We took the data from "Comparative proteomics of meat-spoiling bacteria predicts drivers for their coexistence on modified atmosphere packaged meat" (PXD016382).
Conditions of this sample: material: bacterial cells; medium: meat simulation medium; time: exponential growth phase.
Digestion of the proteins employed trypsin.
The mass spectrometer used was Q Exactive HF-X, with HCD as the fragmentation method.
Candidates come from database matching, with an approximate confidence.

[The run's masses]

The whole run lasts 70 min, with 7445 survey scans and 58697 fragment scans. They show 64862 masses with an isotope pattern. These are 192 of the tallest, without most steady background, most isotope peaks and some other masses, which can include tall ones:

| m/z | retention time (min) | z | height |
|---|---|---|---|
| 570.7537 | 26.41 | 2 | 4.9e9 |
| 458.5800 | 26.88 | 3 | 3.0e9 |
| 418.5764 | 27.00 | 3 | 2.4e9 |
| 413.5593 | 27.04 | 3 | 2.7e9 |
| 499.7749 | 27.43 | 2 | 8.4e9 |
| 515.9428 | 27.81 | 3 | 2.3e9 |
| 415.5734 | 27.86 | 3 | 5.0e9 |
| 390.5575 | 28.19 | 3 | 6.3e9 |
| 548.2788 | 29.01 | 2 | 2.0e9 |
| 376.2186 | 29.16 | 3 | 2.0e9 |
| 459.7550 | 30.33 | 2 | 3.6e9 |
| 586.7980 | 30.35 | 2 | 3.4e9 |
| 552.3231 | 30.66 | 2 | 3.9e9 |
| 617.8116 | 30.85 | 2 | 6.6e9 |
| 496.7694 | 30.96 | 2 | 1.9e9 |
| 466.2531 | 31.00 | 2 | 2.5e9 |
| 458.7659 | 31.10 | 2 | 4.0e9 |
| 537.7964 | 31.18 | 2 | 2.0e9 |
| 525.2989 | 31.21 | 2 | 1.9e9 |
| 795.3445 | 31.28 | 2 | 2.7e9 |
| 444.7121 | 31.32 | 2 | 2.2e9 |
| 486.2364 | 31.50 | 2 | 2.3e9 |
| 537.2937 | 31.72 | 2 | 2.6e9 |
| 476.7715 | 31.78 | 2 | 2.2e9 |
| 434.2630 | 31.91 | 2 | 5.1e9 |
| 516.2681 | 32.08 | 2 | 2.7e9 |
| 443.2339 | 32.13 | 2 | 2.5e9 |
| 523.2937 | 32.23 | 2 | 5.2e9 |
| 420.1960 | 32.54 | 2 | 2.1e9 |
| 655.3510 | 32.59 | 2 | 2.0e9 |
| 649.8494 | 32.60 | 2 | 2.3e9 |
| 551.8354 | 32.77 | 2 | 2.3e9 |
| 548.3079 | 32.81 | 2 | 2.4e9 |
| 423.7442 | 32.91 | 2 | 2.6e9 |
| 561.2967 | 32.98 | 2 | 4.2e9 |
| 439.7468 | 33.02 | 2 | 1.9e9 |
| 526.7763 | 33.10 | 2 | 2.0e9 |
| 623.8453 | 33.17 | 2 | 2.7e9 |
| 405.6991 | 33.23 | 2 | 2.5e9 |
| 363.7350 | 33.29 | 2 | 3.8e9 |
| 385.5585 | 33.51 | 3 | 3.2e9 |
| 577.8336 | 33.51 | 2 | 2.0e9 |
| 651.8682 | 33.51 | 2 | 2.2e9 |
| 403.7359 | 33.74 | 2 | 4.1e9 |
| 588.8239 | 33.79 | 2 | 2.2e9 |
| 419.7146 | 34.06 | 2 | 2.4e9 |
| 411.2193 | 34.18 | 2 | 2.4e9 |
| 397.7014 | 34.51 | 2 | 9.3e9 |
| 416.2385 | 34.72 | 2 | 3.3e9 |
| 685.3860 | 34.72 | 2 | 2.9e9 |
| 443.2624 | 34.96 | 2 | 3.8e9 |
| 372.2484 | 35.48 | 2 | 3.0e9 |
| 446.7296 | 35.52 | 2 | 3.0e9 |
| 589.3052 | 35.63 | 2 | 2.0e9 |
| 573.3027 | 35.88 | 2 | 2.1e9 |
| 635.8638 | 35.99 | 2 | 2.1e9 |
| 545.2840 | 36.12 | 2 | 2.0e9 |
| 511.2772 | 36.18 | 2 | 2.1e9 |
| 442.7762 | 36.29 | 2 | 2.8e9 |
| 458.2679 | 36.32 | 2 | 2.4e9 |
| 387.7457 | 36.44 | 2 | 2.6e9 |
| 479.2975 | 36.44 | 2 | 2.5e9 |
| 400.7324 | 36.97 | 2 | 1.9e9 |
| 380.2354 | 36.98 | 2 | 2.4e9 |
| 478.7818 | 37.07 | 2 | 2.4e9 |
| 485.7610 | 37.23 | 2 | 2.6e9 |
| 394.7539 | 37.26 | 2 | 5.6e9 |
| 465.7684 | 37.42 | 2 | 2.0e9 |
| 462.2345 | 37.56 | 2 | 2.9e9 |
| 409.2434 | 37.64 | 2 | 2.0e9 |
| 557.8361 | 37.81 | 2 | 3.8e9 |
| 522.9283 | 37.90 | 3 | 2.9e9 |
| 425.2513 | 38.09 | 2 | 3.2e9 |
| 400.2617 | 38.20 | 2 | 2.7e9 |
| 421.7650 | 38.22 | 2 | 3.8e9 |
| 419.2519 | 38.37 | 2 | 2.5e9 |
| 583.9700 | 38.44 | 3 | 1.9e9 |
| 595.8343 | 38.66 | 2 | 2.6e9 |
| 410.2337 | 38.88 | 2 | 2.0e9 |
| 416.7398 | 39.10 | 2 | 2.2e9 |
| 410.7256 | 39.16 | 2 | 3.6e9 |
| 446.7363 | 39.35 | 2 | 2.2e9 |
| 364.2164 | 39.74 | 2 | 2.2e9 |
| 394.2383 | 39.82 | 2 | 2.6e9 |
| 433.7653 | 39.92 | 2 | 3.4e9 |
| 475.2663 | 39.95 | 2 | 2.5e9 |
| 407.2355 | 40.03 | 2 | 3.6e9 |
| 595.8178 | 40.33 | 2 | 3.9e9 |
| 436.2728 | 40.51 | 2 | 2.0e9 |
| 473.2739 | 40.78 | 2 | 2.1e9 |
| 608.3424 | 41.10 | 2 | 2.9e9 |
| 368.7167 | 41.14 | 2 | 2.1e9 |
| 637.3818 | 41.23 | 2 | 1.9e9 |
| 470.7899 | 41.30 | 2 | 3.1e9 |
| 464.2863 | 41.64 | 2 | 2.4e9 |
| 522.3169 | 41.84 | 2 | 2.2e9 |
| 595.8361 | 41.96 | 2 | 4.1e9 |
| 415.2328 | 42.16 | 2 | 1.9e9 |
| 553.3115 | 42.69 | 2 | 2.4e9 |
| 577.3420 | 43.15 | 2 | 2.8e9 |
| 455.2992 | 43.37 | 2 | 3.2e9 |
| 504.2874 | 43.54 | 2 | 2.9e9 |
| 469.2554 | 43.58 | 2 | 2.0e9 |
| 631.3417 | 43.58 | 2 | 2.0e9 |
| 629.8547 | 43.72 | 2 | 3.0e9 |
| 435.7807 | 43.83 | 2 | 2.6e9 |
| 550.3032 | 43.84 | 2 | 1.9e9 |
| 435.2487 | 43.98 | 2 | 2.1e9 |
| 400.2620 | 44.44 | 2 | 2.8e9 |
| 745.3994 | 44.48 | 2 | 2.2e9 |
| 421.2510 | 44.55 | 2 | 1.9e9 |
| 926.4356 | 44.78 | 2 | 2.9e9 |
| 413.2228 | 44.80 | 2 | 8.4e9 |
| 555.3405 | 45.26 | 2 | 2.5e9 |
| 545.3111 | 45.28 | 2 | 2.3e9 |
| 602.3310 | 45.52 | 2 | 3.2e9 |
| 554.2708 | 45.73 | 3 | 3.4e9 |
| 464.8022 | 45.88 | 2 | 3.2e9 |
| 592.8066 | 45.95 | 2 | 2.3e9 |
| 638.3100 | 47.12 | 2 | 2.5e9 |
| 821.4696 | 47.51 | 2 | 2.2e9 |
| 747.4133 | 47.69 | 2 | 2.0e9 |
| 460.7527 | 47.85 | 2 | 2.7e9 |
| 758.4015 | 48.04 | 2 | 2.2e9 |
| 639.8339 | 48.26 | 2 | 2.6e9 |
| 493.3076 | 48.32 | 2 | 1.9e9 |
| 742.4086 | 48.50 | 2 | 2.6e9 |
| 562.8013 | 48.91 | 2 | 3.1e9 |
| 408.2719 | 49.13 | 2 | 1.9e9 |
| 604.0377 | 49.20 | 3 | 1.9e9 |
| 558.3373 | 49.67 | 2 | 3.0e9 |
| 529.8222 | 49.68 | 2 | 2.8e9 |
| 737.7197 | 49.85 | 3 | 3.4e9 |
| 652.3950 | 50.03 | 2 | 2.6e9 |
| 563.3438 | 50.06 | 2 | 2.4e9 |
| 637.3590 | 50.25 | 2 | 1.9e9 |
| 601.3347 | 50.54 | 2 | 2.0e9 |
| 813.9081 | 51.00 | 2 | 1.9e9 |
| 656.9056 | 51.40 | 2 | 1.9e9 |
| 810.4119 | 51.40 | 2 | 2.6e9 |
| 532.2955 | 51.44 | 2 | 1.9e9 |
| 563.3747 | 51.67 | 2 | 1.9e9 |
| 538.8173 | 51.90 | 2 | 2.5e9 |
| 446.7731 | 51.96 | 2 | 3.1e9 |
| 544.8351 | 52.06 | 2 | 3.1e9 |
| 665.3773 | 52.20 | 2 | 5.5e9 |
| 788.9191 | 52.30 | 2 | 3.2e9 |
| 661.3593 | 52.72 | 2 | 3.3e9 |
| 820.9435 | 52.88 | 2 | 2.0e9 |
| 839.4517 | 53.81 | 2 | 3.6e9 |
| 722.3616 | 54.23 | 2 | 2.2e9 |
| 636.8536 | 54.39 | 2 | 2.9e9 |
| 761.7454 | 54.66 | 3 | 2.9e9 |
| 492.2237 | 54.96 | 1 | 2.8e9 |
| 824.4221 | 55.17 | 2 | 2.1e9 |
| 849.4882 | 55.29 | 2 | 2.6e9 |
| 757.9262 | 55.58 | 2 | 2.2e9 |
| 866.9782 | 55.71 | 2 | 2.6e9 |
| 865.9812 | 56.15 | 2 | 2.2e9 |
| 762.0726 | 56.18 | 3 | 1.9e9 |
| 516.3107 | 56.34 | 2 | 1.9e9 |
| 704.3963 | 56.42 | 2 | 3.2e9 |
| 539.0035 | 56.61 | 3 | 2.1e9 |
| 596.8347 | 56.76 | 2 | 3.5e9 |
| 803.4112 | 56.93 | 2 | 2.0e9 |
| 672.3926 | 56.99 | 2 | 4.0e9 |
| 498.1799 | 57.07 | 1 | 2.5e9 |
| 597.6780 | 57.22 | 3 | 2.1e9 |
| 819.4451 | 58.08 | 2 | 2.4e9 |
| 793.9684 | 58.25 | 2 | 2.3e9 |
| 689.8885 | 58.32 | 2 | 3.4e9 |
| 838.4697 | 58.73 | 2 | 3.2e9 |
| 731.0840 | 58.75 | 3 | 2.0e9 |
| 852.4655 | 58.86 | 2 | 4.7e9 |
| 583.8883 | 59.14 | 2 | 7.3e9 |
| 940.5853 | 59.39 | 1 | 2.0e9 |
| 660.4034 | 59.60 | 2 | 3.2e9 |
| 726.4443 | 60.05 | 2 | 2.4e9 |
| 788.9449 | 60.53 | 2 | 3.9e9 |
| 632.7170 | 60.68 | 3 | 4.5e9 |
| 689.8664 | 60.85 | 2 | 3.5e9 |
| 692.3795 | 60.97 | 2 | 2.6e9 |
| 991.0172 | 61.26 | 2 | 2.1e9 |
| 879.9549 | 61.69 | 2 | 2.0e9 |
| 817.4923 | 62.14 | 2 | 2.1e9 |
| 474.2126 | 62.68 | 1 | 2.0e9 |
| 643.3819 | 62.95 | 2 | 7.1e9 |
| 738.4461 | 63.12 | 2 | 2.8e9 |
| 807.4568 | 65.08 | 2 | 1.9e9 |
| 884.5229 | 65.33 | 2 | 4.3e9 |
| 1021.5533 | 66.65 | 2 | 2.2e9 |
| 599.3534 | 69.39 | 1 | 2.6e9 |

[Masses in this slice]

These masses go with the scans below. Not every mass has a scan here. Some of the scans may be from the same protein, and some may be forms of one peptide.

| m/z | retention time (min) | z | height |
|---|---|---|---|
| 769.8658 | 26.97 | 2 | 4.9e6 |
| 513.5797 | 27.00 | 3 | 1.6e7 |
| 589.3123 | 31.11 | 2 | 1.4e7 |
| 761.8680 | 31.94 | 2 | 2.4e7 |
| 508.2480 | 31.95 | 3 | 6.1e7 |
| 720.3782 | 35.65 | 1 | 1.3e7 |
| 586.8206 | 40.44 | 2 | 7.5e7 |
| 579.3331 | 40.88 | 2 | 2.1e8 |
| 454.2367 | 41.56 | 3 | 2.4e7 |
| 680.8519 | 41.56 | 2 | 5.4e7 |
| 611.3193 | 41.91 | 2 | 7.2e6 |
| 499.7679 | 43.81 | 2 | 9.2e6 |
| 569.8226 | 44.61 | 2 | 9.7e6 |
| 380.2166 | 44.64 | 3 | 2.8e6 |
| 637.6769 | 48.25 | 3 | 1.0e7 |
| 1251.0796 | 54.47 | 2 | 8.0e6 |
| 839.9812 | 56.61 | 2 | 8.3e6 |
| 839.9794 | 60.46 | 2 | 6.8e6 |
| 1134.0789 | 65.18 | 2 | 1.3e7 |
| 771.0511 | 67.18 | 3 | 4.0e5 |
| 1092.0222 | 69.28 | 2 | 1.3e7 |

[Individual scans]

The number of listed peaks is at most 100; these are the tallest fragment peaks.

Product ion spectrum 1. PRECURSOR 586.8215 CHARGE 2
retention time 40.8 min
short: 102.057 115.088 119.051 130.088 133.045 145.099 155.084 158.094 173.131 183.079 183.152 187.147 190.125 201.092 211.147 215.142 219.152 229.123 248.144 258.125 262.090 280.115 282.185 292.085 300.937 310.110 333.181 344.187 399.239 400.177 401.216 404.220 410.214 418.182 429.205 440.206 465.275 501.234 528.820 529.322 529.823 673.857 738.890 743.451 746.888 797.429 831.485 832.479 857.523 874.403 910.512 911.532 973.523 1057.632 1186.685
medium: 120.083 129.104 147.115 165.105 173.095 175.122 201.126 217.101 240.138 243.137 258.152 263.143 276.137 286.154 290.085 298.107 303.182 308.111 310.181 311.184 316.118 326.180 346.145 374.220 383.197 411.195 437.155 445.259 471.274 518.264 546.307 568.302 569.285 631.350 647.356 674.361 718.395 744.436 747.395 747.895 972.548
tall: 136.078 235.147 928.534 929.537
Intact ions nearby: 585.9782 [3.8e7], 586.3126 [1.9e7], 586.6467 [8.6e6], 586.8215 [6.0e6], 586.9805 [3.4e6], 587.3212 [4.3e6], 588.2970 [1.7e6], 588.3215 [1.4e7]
Top hit: EADIIINAGEK
ID confidence: 0.90
Fragment assignments:
147.115 → y1
333.181 → y3
404.220 → y4
518.264 → y5
631.350 → y6
744.436 → y7
857.523 → y8
972.548 → y9
201.092 → b2
316.118 → b3
429.205 → b4
129.104 → y1-H2O
130.088 → y1-NH3
258.152 → y2-H2O
501.234 → y5-NH3
183.079 → b2-H2O
298.107 → b3-H2O
411.195 → b4-H2O
102.057 → a1
173.095 → a2
Likely interfering peptide: YVFC(cam)EKPLATTAAGAR (3+), giving y1 175.122, b2 263.143, y3 303.182, y4 374.220, b3 410.214, y5 445.259, y6 546.307, y7 647.356, y8 718.395, y9 831.485, y10 928.534

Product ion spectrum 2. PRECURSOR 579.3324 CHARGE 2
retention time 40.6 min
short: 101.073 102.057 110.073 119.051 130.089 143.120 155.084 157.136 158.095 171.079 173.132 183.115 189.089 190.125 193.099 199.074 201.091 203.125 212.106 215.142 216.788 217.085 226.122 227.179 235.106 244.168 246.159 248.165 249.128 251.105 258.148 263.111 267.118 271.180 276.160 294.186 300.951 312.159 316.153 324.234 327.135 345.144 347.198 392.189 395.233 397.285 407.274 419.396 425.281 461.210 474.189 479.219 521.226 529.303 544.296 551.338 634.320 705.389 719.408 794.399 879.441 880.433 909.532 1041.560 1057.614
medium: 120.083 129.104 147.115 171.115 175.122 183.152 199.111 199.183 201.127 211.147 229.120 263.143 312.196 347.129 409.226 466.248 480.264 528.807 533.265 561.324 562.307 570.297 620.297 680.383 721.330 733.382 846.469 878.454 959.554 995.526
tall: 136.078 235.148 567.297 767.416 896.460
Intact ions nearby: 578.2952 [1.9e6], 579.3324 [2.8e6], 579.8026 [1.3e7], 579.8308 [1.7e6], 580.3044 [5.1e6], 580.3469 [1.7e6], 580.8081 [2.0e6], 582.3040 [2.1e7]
Top hit: TPLIISGEAEK
ID confidence: 0.99
Fragment assignments:
147.115 → y1
276.160 → y2
347.198 → y3
533.265 → y5
620.297 → y6
733.382 → y7
846.469 → y8
959.554 → y9
528.807 → y10(2+)
199.111 → b2
312.196 → b3
425.281 → b4
129.104 → y1-H2O
130.089 → y1-NH3
258.148 → y2-H2O
294.186 → b3-H2O
407.274 → b4-H2O
171.115 → a2
397.285 → a4
102.057 → imm(E)

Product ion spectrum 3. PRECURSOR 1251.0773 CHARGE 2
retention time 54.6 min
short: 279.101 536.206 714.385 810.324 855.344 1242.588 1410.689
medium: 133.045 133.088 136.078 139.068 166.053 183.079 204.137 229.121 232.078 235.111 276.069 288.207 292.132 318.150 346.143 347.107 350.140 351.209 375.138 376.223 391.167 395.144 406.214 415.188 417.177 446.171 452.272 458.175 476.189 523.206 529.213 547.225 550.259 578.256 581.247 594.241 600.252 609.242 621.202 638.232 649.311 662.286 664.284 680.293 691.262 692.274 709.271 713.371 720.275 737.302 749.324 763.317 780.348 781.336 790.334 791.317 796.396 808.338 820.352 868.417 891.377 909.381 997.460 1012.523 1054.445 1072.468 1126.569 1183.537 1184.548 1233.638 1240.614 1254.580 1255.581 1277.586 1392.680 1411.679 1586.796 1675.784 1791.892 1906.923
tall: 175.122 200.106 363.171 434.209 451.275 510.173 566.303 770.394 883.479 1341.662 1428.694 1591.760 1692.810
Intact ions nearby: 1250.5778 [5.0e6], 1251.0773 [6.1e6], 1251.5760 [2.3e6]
Top hit: AQYAC(cam)DVTYSTNNELGFDYLR isolated at M+1
ID confidence: 0.99
Fragment assignments:
175.122 → y1
288.207 → y2
451.275 → y3
566.303 → y4
713.371 → y5
770.394 → y6
883.479 → y7
1012.523 → y8
1126.569 → y9
1240.614 → y10
1341.662 → y11
1428.694 → y12
1591.760 → y13
1692.810 → y14
1791.892 → y15
1906.923 → y16
200.106 → b2
363.171 → b3
434.209 → b4
594.241 → b5
709.271 → b6
808.338 → b7
909.381 → b8
1410.689 → y12-H2O
1411.679 → y12-NH3
1675.784 → y14-NH3
183.079 → b2-NH3
346.143 → b3-NH3
691.262 → b6-H2O
790.334 → b7-H2O
791.317 → b7-NH3
891.377 → b8-H2O
1054.445 → b9-H2O
406.214 → a4
780.348 → a7
232.078 → AC(cam) internal
235.111 → YA internal
276.069 → C(cam)D internal
279.101 → DY internal
292.132 → QY internal
347.107 → AC(cam)D internal
375.138 → C(cam)DV internal
395.144 → YAC(cam) internal
417.177 → STNN internal
476.189 → C(cam)DVT internal
510.173 → YAC(cam)D internal
523.206 → QYAC(cam) internal
133.045 → imm(C(cam))
136.078 → imm(Y)

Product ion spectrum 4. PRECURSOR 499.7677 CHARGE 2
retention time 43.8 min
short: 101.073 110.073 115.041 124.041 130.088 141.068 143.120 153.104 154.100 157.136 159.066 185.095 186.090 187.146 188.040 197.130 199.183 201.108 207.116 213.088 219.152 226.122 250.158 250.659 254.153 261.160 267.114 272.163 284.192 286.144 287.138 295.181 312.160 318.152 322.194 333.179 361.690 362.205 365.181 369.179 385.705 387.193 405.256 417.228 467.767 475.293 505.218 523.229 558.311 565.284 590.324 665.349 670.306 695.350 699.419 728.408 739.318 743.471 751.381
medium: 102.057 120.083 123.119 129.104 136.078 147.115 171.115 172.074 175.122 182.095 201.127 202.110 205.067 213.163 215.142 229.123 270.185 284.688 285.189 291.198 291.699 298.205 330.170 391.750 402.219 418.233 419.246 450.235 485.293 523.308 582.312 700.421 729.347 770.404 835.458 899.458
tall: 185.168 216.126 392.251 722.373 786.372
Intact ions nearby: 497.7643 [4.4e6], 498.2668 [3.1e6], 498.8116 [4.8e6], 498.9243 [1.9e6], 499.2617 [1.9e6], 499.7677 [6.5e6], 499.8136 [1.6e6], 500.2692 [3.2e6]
Top hit: VLGM(ox)YPFR
ID confidence: 0.99
Fragment assignments:
175.122 → y1
322.194 → y2
419.246 → y3
582.312 → y4
729.347 → y5
365.181 → y5(2+)
786.372 → y6
899.458 → y7
450.235 → y7(2+)
213.163 → b2
270.185 → b3
402.219 → y3-NH3
565.284 → y4-NH3
665.349 → y5-CH4SO
333.179 → y5-CH4SO(2+)
722.373 → y6-CH4SO
835.458 → y7-CH4SO
418.233 → y7-CH4SO(2+)
185.168 → a2
467.767 → precursor-CH4SO(2+)
318.152 → LGM(ox) internal
120.083 → imm(F)
136.078 → imm(Y)

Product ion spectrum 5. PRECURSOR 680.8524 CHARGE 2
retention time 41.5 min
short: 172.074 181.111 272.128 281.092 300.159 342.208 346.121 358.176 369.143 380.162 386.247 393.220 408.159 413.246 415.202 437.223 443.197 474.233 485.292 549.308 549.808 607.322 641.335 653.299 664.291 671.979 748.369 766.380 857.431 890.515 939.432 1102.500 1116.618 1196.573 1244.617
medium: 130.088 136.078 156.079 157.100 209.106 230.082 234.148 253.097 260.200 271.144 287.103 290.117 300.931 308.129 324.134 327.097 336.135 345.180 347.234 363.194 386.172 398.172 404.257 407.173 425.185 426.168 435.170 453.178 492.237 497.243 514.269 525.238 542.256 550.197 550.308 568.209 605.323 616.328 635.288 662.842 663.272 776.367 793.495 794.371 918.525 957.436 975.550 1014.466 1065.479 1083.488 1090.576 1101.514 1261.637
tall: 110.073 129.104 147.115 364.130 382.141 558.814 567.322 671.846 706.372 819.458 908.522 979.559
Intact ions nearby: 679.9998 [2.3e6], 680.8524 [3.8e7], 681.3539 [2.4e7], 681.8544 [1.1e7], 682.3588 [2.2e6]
Top hit: EDHADLIYGSIK
ID confidence: 0.99
Fragment assignments:
147.115 → y1
260.200 → y2
347.234 → y3
404.257 → y4
567.322 → y5
793.495 → y7
908.522 → y8
979.559 → y9
1116.618 → y10
558.814 → y10(2+)
616.328 → y11(2+)
382.141 → b3
453.178 → b4
568.209 → b5
957.436 → b8
1014.466 → b9
129.104 → y1-H2O
130.088 → y1-NH3
386.247 → y4-H2O
549.308 → y5-H2O
890.515 → y8-H2O
549.808 → y10-H2O(2+)
607.322 → y11-H2O(2+)
364.130 → b3-H2O
435.170 → b4-H2O
550.197 → b5-H2O
776.367 → b7-H2O
939.432 → b8-H2O
1083.488 → b10-H2O
1196.573 → b11-H2O
425.185 → a4
671.846 → precursor-H2O(2+)
181.111 → HA-CO internal
209.106 → HA internal
253.097 → DH internal
290.117 → YGS-H2O internal
300.159 → ADL internal
308.129 → YGS internal
324.134 → DHA internal
342.208 → DLI internal
413.246 → ADLI internal
437.223 → HADL internal
110.073 → imm(H)
136.078 → imm(Y)

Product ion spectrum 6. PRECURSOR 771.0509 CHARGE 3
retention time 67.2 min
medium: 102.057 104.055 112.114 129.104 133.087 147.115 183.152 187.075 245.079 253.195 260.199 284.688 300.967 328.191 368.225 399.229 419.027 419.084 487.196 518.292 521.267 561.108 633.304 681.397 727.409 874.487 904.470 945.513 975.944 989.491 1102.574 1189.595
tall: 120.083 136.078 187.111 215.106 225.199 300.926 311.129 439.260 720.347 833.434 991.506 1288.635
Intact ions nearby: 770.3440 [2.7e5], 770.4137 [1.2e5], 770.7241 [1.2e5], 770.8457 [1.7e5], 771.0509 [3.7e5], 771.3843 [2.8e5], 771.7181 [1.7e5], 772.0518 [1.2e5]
Top hit: KADLVEAFADEMSALSDEELK
ID confidence: 0.99
Fragment assignments:
147.115 → y1
260.199 → y2
518.292 → y4
720.347 → y6
833.434 → y7
904.470 → y8
991.506 → y9
727.409 → b7
874.487 → b8
945.513 → b9
1189.595 → b11
129.104 → y1-H2O
328.191 → DLV internal
399.229 → ADLV internal
102.057 → imm(E)
104.055 → imm(M)
120.083 → imm(F)

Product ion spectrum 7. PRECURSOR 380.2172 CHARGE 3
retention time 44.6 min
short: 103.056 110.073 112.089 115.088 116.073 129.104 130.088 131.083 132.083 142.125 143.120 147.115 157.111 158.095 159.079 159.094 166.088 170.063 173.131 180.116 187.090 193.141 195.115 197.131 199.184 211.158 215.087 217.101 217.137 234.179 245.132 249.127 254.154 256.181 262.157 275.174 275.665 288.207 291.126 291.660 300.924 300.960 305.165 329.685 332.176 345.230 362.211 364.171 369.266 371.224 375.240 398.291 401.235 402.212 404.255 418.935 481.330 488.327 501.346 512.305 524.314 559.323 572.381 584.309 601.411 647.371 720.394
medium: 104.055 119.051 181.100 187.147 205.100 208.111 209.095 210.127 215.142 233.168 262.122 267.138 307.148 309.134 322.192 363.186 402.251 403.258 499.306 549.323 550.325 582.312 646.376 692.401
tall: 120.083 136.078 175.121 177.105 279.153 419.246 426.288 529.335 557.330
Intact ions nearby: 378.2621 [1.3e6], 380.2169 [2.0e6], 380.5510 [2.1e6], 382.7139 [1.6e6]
Relative to scan 4, the neutral mass is about 140.11 Da heavier. The peaks in common include that scan's y1, y2, y3 and y4.
Top hit: RVLGMYPFR
ID confidence: 0.99
Fragment assignments:
175.121 → y1
322.192 → y2
419.246 → y3
210.127 → y3(2+)
582.312 → y4
291.660 → y4(2+)
256.181 → b2
369.266 → b3
426.288 → b4
557.330 → b5
720.394 → b6
157.111 → y1-H2O
158.095 → y1-NH3
305.165 → y2-NH3
401.235 → y3-H2O
398.291 → a4
529.335 → a5
692.401 → a6
217.137 → PF-CO internal
245.132 → PF internal
104.055 → imm(M)
112.089 → imm(R-NH3)
120.083 → imm(F)
136.078 → imm(Y)

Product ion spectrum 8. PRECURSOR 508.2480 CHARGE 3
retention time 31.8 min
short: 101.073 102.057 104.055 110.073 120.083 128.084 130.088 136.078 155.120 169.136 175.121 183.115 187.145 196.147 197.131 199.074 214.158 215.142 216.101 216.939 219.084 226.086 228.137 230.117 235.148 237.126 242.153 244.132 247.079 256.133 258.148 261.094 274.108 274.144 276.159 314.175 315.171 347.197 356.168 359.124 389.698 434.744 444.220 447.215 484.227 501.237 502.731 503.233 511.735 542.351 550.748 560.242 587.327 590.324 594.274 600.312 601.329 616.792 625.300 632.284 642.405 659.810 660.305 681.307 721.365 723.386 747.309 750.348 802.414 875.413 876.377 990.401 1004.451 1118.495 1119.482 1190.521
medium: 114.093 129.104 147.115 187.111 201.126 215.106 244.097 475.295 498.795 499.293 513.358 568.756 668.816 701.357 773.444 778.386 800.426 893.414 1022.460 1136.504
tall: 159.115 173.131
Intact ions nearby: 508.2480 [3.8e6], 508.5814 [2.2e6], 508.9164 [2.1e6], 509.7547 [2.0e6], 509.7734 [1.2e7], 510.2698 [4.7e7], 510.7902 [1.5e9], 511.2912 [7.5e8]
Top hit: SVSLNEDGMDKAEK
ID confidence: 0.99
Fragment assignments:
147.115 → y1
276.159 → y2
347.197 → y3
475.295 → y4
590.324 → y5
721.365 → y6
778.386 → y7
389.698 → y7(2+)
893.414 → y8
447.215 → y8(2+)
1022.460 → y9
511.735 → y9(2+)
1136.504 → y10
568.756 → y10(2+)
625.300 → y11(2+)
668.816 → y12(2+)
187.111 → b2
274.144 → b3
129.104 → y1-H2O
130.088 → y1-NH3
258.148 → y2-H2O
875.413 → y8-H2O
1004.451 → y9-H2O
502.731 → y9-H2O(2+)
1118.495 → y10-H2O
1119.482 → y10-NH3
560.242 → y10-NH3(2+)
616.792 → y11-NH3(2+)
659.810 → y12-H2O(2+)
660.305 → y12-NH3(2+)
256.133 → b3-H2O
159.115 → a2
173.131 → SL-CO internal
183.115 → SL-H2O internal
201.126 → SL internal
216.101 → NE-CO internal
219.084 → MD-CO internal
226.086 → NE-H2O internal
228.137 → LN internal
244.097 → NE internal
244.132 → DK internal
247.079 → MD internal
315.171 → SLN internal
359.124 → NED internal
102.057 → imm(E)
104.055 → imm(M)
503.233 → y9-H2O(2+) 13C

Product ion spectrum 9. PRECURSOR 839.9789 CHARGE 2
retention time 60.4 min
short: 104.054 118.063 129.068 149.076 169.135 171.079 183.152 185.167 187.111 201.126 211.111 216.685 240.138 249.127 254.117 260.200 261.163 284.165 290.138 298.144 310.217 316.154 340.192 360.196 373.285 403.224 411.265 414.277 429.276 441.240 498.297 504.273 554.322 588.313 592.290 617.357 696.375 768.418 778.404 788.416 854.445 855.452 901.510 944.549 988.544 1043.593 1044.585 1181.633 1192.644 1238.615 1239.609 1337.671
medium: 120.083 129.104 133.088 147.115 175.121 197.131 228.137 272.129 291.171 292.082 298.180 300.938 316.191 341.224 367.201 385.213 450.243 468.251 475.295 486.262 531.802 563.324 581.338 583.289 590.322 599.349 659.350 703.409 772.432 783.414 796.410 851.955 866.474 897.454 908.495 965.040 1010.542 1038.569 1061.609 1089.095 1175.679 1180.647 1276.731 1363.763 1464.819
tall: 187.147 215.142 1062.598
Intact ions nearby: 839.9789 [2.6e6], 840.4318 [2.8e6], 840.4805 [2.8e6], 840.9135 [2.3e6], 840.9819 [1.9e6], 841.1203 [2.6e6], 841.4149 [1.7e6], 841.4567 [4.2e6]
Top hit: TLTSTLPVYLN(deam)ALSGK
ID confidence: 0.99
Fragment assignments:
147.115 → y1
291.171 → y3
475.295 → y5
590.322 → y6
703.409 → y7
866.474 → y8
1062.598 → y10
531.802 → y10(2+)
1175.679 → y11
1276.731 → y12
1363.763 → y13
1464.819 → y14
215.142 → b2
316.191 → b3
403.224 → b4
504.273 → b5
617.357 → b6
129.104 → y1-H2O
187.111 → y2-NH3
1044.585 → y10-H2O
197.131 → b2-H2O
298.180 → b3-H2O
385.213 → b4-H2O
486.262 → b5-H2O
599.349 → b6-H2O
187.147 → a2
201.126 → LS internal
272.129 → TST-H2O internal
290.138 → TST internal
310.217 → LPV internal
360.196 → PVY internal
411.265 → TLPV internal
588.313 → PVYLN(deam) internal
659.350 → PVYLN(deam)A internal

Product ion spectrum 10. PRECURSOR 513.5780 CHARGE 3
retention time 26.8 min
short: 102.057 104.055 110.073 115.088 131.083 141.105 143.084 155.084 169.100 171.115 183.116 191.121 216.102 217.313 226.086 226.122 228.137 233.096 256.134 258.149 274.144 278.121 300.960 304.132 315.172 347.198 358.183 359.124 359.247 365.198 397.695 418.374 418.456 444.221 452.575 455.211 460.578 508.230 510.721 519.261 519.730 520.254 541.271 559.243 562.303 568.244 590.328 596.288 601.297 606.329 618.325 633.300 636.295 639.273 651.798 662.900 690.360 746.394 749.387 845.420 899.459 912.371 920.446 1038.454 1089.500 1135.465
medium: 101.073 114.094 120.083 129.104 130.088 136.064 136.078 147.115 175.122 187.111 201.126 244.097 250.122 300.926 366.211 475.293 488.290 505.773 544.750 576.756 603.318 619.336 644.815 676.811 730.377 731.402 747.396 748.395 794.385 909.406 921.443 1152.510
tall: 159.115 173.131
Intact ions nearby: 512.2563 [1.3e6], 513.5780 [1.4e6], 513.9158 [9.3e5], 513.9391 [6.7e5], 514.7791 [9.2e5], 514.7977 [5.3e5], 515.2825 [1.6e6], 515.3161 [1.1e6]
Compared with scan 8, this peptide measures about 15.99 Da heavier. The peaks in common include scan 8's b2, b3, y1, y3, y4 and y5. Moved by the same mass, divided by the ion's charge: that scan's y7 to 794.385, y7(2+) to 397.695, y8 to 909.406, y8(2+) to 455.211, y9 to 1038.454.
Top hit: SVSLNEDGM(ox)DKAEK
ID confidence: 0.99
Fragment assignments:
147.115 → y1
347.198 → y3
475.293 → y4
590.328 → y5
794.385 → y7
397.695 → y7(2+)
909.406 → y8
455.211 → y8(2+)
1038.454 → y9
519.730 → y9(2+)
1152.510 → y10
576.756 → y10(2+)
633.300 → y11(2+)
676.811 → y12(2+)
187.111 → b2
274.144 → b3
129.104 → y1-H2O
130.088 → y1-NH3
258.149 → y2-H2O
510.721 → y9-H2O(2+)
1135.465 → y10-NH3
568.244 → y10-NH3(2+)
601.297 → y11-CH4SO(2+)
644.815 → y12-CH4SO(2+)
169.100 → b2-H2O
256.134 → b3-H2O
159.115 → a2
315.172 → SLN internal
359.124 → NED internal
102.057 → imm(E)
104.055 → imm(M)

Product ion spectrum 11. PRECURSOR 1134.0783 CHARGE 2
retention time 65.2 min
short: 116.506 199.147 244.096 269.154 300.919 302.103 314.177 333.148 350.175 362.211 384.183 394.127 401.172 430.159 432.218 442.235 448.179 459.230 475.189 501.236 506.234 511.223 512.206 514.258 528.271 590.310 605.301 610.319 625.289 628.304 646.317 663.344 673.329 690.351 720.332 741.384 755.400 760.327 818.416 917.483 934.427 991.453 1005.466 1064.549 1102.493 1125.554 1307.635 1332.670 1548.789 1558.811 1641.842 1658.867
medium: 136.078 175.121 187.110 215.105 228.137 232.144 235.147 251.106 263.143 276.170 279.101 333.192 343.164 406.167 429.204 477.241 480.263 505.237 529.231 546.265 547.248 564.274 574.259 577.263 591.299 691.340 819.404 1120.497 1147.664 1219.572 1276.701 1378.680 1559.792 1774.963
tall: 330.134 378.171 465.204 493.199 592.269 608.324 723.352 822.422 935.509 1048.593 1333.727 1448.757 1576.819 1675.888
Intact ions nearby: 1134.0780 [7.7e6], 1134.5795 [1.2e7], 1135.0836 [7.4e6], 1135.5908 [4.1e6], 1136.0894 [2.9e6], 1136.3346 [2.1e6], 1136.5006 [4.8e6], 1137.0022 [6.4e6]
Top hit: DVDYVVQDGEVLIVDQFTGR
ID confidence: 0.99
Fragment assignments:
175.121 → y1
232.144 → y2
333.192 → y3
480.263 → y4
608.324 → y5
723.352 → y6
822.422 → y7
935.509 → y8
1048.593 → y9
1147.664 → y10
1276.701 → y11
1333.727 → y12
1448.757 → y13
1576.819 → y14
1675.888 → y15
1774.963 → y16
215.105 → b2
330.134 → b3
493.199 → b4
592.269 → b5
691.340 → b6
819.404 → b7
934.427 → b8
991.453 → b9
1120.497 → b10
1219.572 → b11
590.310 → y5-H2O
591.299 → y5-NH3
1558.811 → y14-H2O
1559.792 → y14-NH3
1658.867 → y15-NH3
475.189 → b4-H2O
574.259 → b5-H2O
673.329 → b6-H2O
1102.493 → b10-H2O
187.110 → a2
465.204 → a4
564.274 → a5
663.344 → a6
199.147 → VV internal
228.137 → VQ internal
235.147 → YV-CO internal
244.096 → QD internal
251.106 → DY-CO internal
263.143 → YV internal
279.101 → DY internal
302.103 → DGE internal
343.164 → VQD internal
362.211 → YVV internal
378.171 → VDY internal
401.172 → DGEV internal
430.159 → QDGE internal
442.235 → VVQD internal
477.241 → VDYV internal
136.078 → imm(Y)

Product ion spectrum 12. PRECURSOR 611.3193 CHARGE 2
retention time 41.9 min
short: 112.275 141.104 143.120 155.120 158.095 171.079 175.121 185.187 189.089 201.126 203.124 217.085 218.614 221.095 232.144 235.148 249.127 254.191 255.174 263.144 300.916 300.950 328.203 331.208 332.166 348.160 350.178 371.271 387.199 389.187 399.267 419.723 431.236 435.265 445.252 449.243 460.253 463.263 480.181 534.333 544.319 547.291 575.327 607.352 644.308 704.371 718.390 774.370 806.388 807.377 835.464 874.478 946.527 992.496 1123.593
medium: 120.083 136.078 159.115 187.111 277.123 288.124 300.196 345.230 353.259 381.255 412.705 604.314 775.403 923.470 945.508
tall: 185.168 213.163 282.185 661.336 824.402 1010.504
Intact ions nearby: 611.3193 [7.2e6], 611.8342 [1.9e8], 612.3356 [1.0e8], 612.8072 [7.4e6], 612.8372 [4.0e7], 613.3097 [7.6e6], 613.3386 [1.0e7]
Top hit: FEAVAEDIATR
ID confidence: 0.45
Fragment assignments:
175.121 → y1
575.327 → y5
704.371 → y6
775.403 → y7
874.478 → y8
945.508 → y9
277.123 → b2
348.160 → b3
158.095 → y1-NH3
249.127 → a2
120.083 → imm(F)
Likely interfering peptide: VLSVYGGSDIGR (2+), giving b2 213.163, y2 232.144, b3 300.196, y3 345.230, b4 399.267, y5 547.291, y6 604.314, y7 661.336, y8 824.402, y9 923.470, y10 1010.504, y11 1123.593

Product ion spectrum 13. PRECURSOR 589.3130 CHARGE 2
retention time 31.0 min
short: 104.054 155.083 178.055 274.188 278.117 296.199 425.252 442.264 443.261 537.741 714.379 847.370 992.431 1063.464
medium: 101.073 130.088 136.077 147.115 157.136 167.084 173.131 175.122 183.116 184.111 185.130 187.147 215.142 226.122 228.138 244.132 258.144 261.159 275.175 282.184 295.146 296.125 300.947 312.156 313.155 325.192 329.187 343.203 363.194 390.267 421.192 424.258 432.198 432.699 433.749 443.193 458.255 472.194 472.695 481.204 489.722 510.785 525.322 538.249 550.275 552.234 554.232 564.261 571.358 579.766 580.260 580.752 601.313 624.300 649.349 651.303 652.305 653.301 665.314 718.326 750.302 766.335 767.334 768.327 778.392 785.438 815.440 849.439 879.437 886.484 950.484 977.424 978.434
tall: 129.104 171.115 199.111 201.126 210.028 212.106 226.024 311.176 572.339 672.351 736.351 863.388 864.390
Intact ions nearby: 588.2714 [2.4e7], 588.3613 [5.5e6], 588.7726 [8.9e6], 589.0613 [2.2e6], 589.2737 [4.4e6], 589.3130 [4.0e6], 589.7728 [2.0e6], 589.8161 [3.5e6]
Top hit: GAVTIATNM(ox)AGR
ID confidence: 0.90
Fragment assignments:
175.122 → y1
564.261 → y5
665.314 → y6
736.351 → y7
849.439 → y8
950.484 → y9
228.138 → b3
329.187 → b4
601.313 → y6-CH4SO
672.351 → y7-CH4SO
785.438 → y8-CH4SO
886.484 → y9-CH4SO
311.176 → b4-H2O
424.258 → b5-H2O
101.073 → a2
104.054 → imm(M)
Likely interfering peptide: TPNPDVMC(cam)NK (2+), giving y1 147.115, b2 199.111, y2 261.159, b3 313.155, y3 421.192, y4 552.234, y5 651.303, y6 766.335, y7 863.388

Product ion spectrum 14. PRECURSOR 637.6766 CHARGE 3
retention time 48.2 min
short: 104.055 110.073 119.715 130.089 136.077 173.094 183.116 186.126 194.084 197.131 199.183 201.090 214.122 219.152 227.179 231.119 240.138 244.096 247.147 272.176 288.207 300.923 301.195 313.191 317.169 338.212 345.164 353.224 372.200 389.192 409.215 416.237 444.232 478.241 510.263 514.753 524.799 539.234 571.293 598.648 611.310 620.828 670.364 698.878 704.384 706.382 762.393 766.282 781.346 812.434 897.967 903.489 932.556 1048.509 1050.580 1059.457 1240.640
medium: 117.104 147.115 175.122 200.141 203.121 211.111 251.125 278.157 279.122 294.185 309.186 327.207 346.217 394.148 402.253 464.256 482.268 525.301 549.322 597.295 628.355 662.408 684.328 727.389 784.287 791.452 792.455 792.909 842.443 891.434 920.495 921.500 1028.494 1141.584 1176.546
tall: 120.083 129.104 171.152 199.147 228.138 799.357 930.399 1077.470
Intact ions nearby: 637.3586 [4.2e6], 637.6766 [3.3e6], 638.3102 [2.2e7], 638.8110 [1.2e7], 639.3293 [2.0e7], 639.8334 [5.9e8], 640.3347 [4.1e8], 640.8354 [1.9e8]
Top hit: VQVMGGVVLHEGNIAEMK
ID confidence: 0.99
Fragment assignments:
147.115 → y1
278.157 → y2
478.241 → y4
762.393 → y7
891.434 → y8
1028.494 → y9
514.753 → y9(2+)
1141.584 → y10
571.293 → y10(2+)
620.828 → y11(2+)
670.364 → y12(2+)
698.878 → y13(2+)
727.389 → y14(2+)
792.909 → y15(2+)
842.443 → y16(2+)
228.138 → b2
327.207 → b3
129.104 → y1-H2O
130.089 → y1-NH3
389.192 → y3-H2O
897.967 → y17-NH3(2+)
211.111 → b2-NH3
200.141 → a2
104.055 → imm(M)
110.073 → imm(H)
Likely interfering peptide: VVFMDSSTDFK (2+), giving b2 199.147, y2 294.185, b3 346.217, y3 409.215, y4 510.263, y5 597.295, y6 684.328, y7 799.357, y8 930.399, y9 1077.470, y10 1176.546

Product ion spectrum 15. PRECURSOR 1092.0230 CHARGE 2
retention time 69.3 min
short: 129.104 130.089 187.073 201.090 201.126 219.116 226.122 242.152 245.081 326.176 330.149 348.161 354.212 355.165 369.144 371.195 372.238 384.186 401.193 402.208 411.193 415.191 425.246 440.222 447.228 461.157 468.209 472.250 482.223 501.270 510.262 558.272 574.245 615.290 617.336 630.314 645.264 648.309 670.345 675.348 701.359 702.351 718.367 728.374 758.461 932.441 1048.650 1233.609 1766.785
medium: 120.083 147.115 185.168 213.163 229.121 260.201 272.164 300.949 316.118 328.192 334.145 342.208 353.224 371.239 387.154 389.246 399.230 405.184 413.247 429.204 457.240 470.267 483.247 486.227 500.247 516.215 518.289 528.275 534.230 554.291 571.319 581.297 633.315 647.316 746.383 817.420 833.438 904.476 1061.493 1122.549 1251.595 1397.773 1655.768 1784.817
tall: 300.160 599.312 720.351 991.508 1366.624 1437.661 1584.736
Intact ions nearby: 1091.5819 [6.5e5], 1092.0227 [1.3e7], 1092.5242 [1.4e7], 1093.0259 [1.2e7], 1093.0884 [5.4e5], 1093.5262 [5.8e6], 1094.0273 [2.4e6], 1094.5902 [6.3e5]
Compared with scan 6, the neutral mass is about 128.10 Da lighter. Recurring here: that scan's y1, y2, y4, y6, y7, y8 and y9. Moved by the same mass: scan 6's b7 to 599.312 (b6 here), b8 to 746.383 (b7 here), b9 to 817.420 (b8 here), b11 to 1061.493 (b10 here).
Top hit: ADLVEAFADEMSALSDEELK
ID confidence: 0.99
Fragment assignments:
147.115 → y1
260.201 → y2
389.246 → y3
518.289 → y4
633.315 → y5
720.351 → y6
833.438 → y7
904.476 → y8
991.508 → y9
1122.549 → y10
1251.595 → y11
1366.624 → y12
1437.661 → y13
1584.736 → y14
1655.768 → y15
1784.817 → y16
187.073 → b2
300.160 → b3
399.230 → b4
528.275 → b5
599.312 → b6
746.383 → b7
817.420 → b8
932.441 → b9
1061.493 → b10
129.104 → y1-H2O
130.089 → y1-NH3
510.262 → b5-H2O
581.297 → b6-H2O
728.374 → b7-H2O
272.164 → a3
571.319 → a6
185.168 → LV-CO internal
201.090 → EA internal
201.126 → LS internal
213.163 → LV internal
219.116 → AF internal
229.121 → DL internal
245.081 → DE internal
316.118 → ADE internal
328.192 → DLV internal
330.149 → EAF-H2O internal
334.145 → FAD internal
342.208 → LVE internal
348.161 → EAF internal
405.184 → AFAD internal
413.247 → LVEA internal
447.228 → VEAF internal
461.157 → SDEE internal
120.083 → imm(F)

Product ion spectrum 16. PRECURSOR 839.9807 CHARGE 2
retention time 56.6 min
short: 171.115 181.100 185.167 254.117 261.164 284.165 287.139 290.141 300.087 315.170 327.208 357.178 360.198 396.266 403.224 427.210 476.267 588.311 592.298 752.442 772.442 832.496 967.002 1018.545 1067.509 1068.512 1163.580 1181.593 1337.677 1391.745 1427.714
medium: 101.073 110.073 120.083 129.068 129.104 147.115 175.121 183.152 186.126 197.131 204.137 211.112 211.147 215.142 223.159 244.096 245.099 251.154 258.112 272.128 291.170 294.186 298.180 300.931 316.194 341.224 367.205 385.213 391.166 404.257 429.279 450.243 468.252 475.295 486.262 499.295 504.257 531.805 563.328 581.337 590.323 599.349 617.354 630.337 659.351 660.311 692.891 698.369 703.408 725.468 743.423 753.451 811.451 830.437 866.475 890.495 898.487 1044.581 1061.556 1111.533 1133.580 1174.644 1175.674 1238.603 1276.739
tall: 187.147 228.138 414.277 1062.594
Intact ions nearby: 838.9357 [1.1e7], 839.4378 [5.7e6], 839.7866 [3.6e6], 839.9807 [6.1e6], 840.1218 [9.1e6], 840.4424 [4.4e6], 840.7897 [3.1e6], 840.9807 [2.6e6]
Same precursor as scan 9, but 4 min earlier. Shared peaks include scan 9's y5, y6, y7, y8, y10, y10(2+), y11 and y12.
Top hit: TLTSTLPVYLN(deam)ALSGK
ID confidence: 0.99
Fragment assignments:
147.115 → y1
204.137 → y2
291.170 → y3
404.257 → y4
475.295 → y5
590.323 → y6
703.408 → y7
866.475 → y8
1062.594 → y10
531.805 → y10(2+)
1175.674 → y11
1276.739 → y12
215.142 → b2
316.194 → b3
403.224 → b4
617.354 → b6
129.104 → y1-H2O
186.126 → y2-H2O
1044.581 → y10-H2O
197.131 → b2-H2O
298.180 → b3-H2O
385.213 → b4-H2O
486.262 → b5-H2O
599.349 → b6-H2O
187.147 → a2
272.128 → TST-H2O internal
290.141 → TST internal
360.198 → PVY internal
588.311 → PVYLN(deam) internal
659.351 → PVYLN(deam)A internal

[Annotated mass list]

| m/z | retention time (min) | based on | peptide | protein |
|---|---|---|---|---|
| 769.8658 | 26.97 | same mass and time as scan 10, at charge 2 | SVSLNEDGM(ox)DKAEK | secA |
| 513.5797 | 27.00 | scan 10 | SVSLNEDGM(ox)DKAEK | secA |
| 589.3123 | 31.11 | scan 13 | GAVTIATNM(ox)AGR | secA |
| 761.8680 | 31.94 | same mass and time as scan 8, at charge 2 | SVSLNEDGMDKAEK | secA |
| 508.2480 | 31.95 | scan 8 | SVSLNEDGMDKAEK | secA |
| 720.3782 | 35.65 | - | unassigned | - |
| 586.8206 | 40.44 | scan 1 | EADIIINAGEK | secA |
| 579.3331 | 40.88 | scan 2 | TPLIISGEAEK | secA |
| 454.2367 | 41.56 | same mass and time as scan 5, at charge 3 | EDHADLIYGSIK | secA |
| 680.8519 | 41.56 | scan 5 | EDHADLIYGSIK | secA |
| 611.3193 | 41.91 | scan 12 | FEAVAEDIATR (only a guess) | secA, if the peptide is right |
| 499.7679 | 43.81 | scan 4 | VLGM(ox)YPFR | secA |
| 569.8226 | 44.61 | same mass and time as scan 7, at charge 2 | RVLGMYPFR | secA |
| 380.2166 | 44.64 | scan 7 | RVLGMYPFR | secA |
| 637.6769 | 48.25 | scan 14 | VQVMGGVVLHEGNIAEMK | secA |
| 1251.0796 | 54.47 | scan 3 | AQYAC(cam)DVTYSTNNELGFDYLR isolated at M+1 | secA |
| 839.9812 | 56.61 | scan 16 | TLTSTLPVYLN(deam)ALSGK | secA |
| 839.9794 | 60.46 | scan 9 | TLTSTLPVYLN(deam)ALSGK | secA |
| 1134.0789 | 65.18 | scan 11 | DVDYVVQDGEVLIVDQFTGR | secA |
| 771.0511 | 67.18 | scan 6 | KADLVEAFADEMSALSDEELK | secA |
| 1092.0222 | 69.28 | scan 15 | ADLVEAFADEMSALSDEELK | secA |

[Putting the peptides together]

- Scans 1, 2, 3, 4, 5, 6, 7, 8, 9, 10, 11, 13, 14, 15 and 16: 13 peptides of Protein translocase subunit SecA (secA, A0A1D2LTI2). These scans cover residues 22-42, 75-101, 107-122, 166-186, 219-229, 257-270, 302-321, 400-411 and 466-488 of its 836 residues. Scan 12 may belong here too.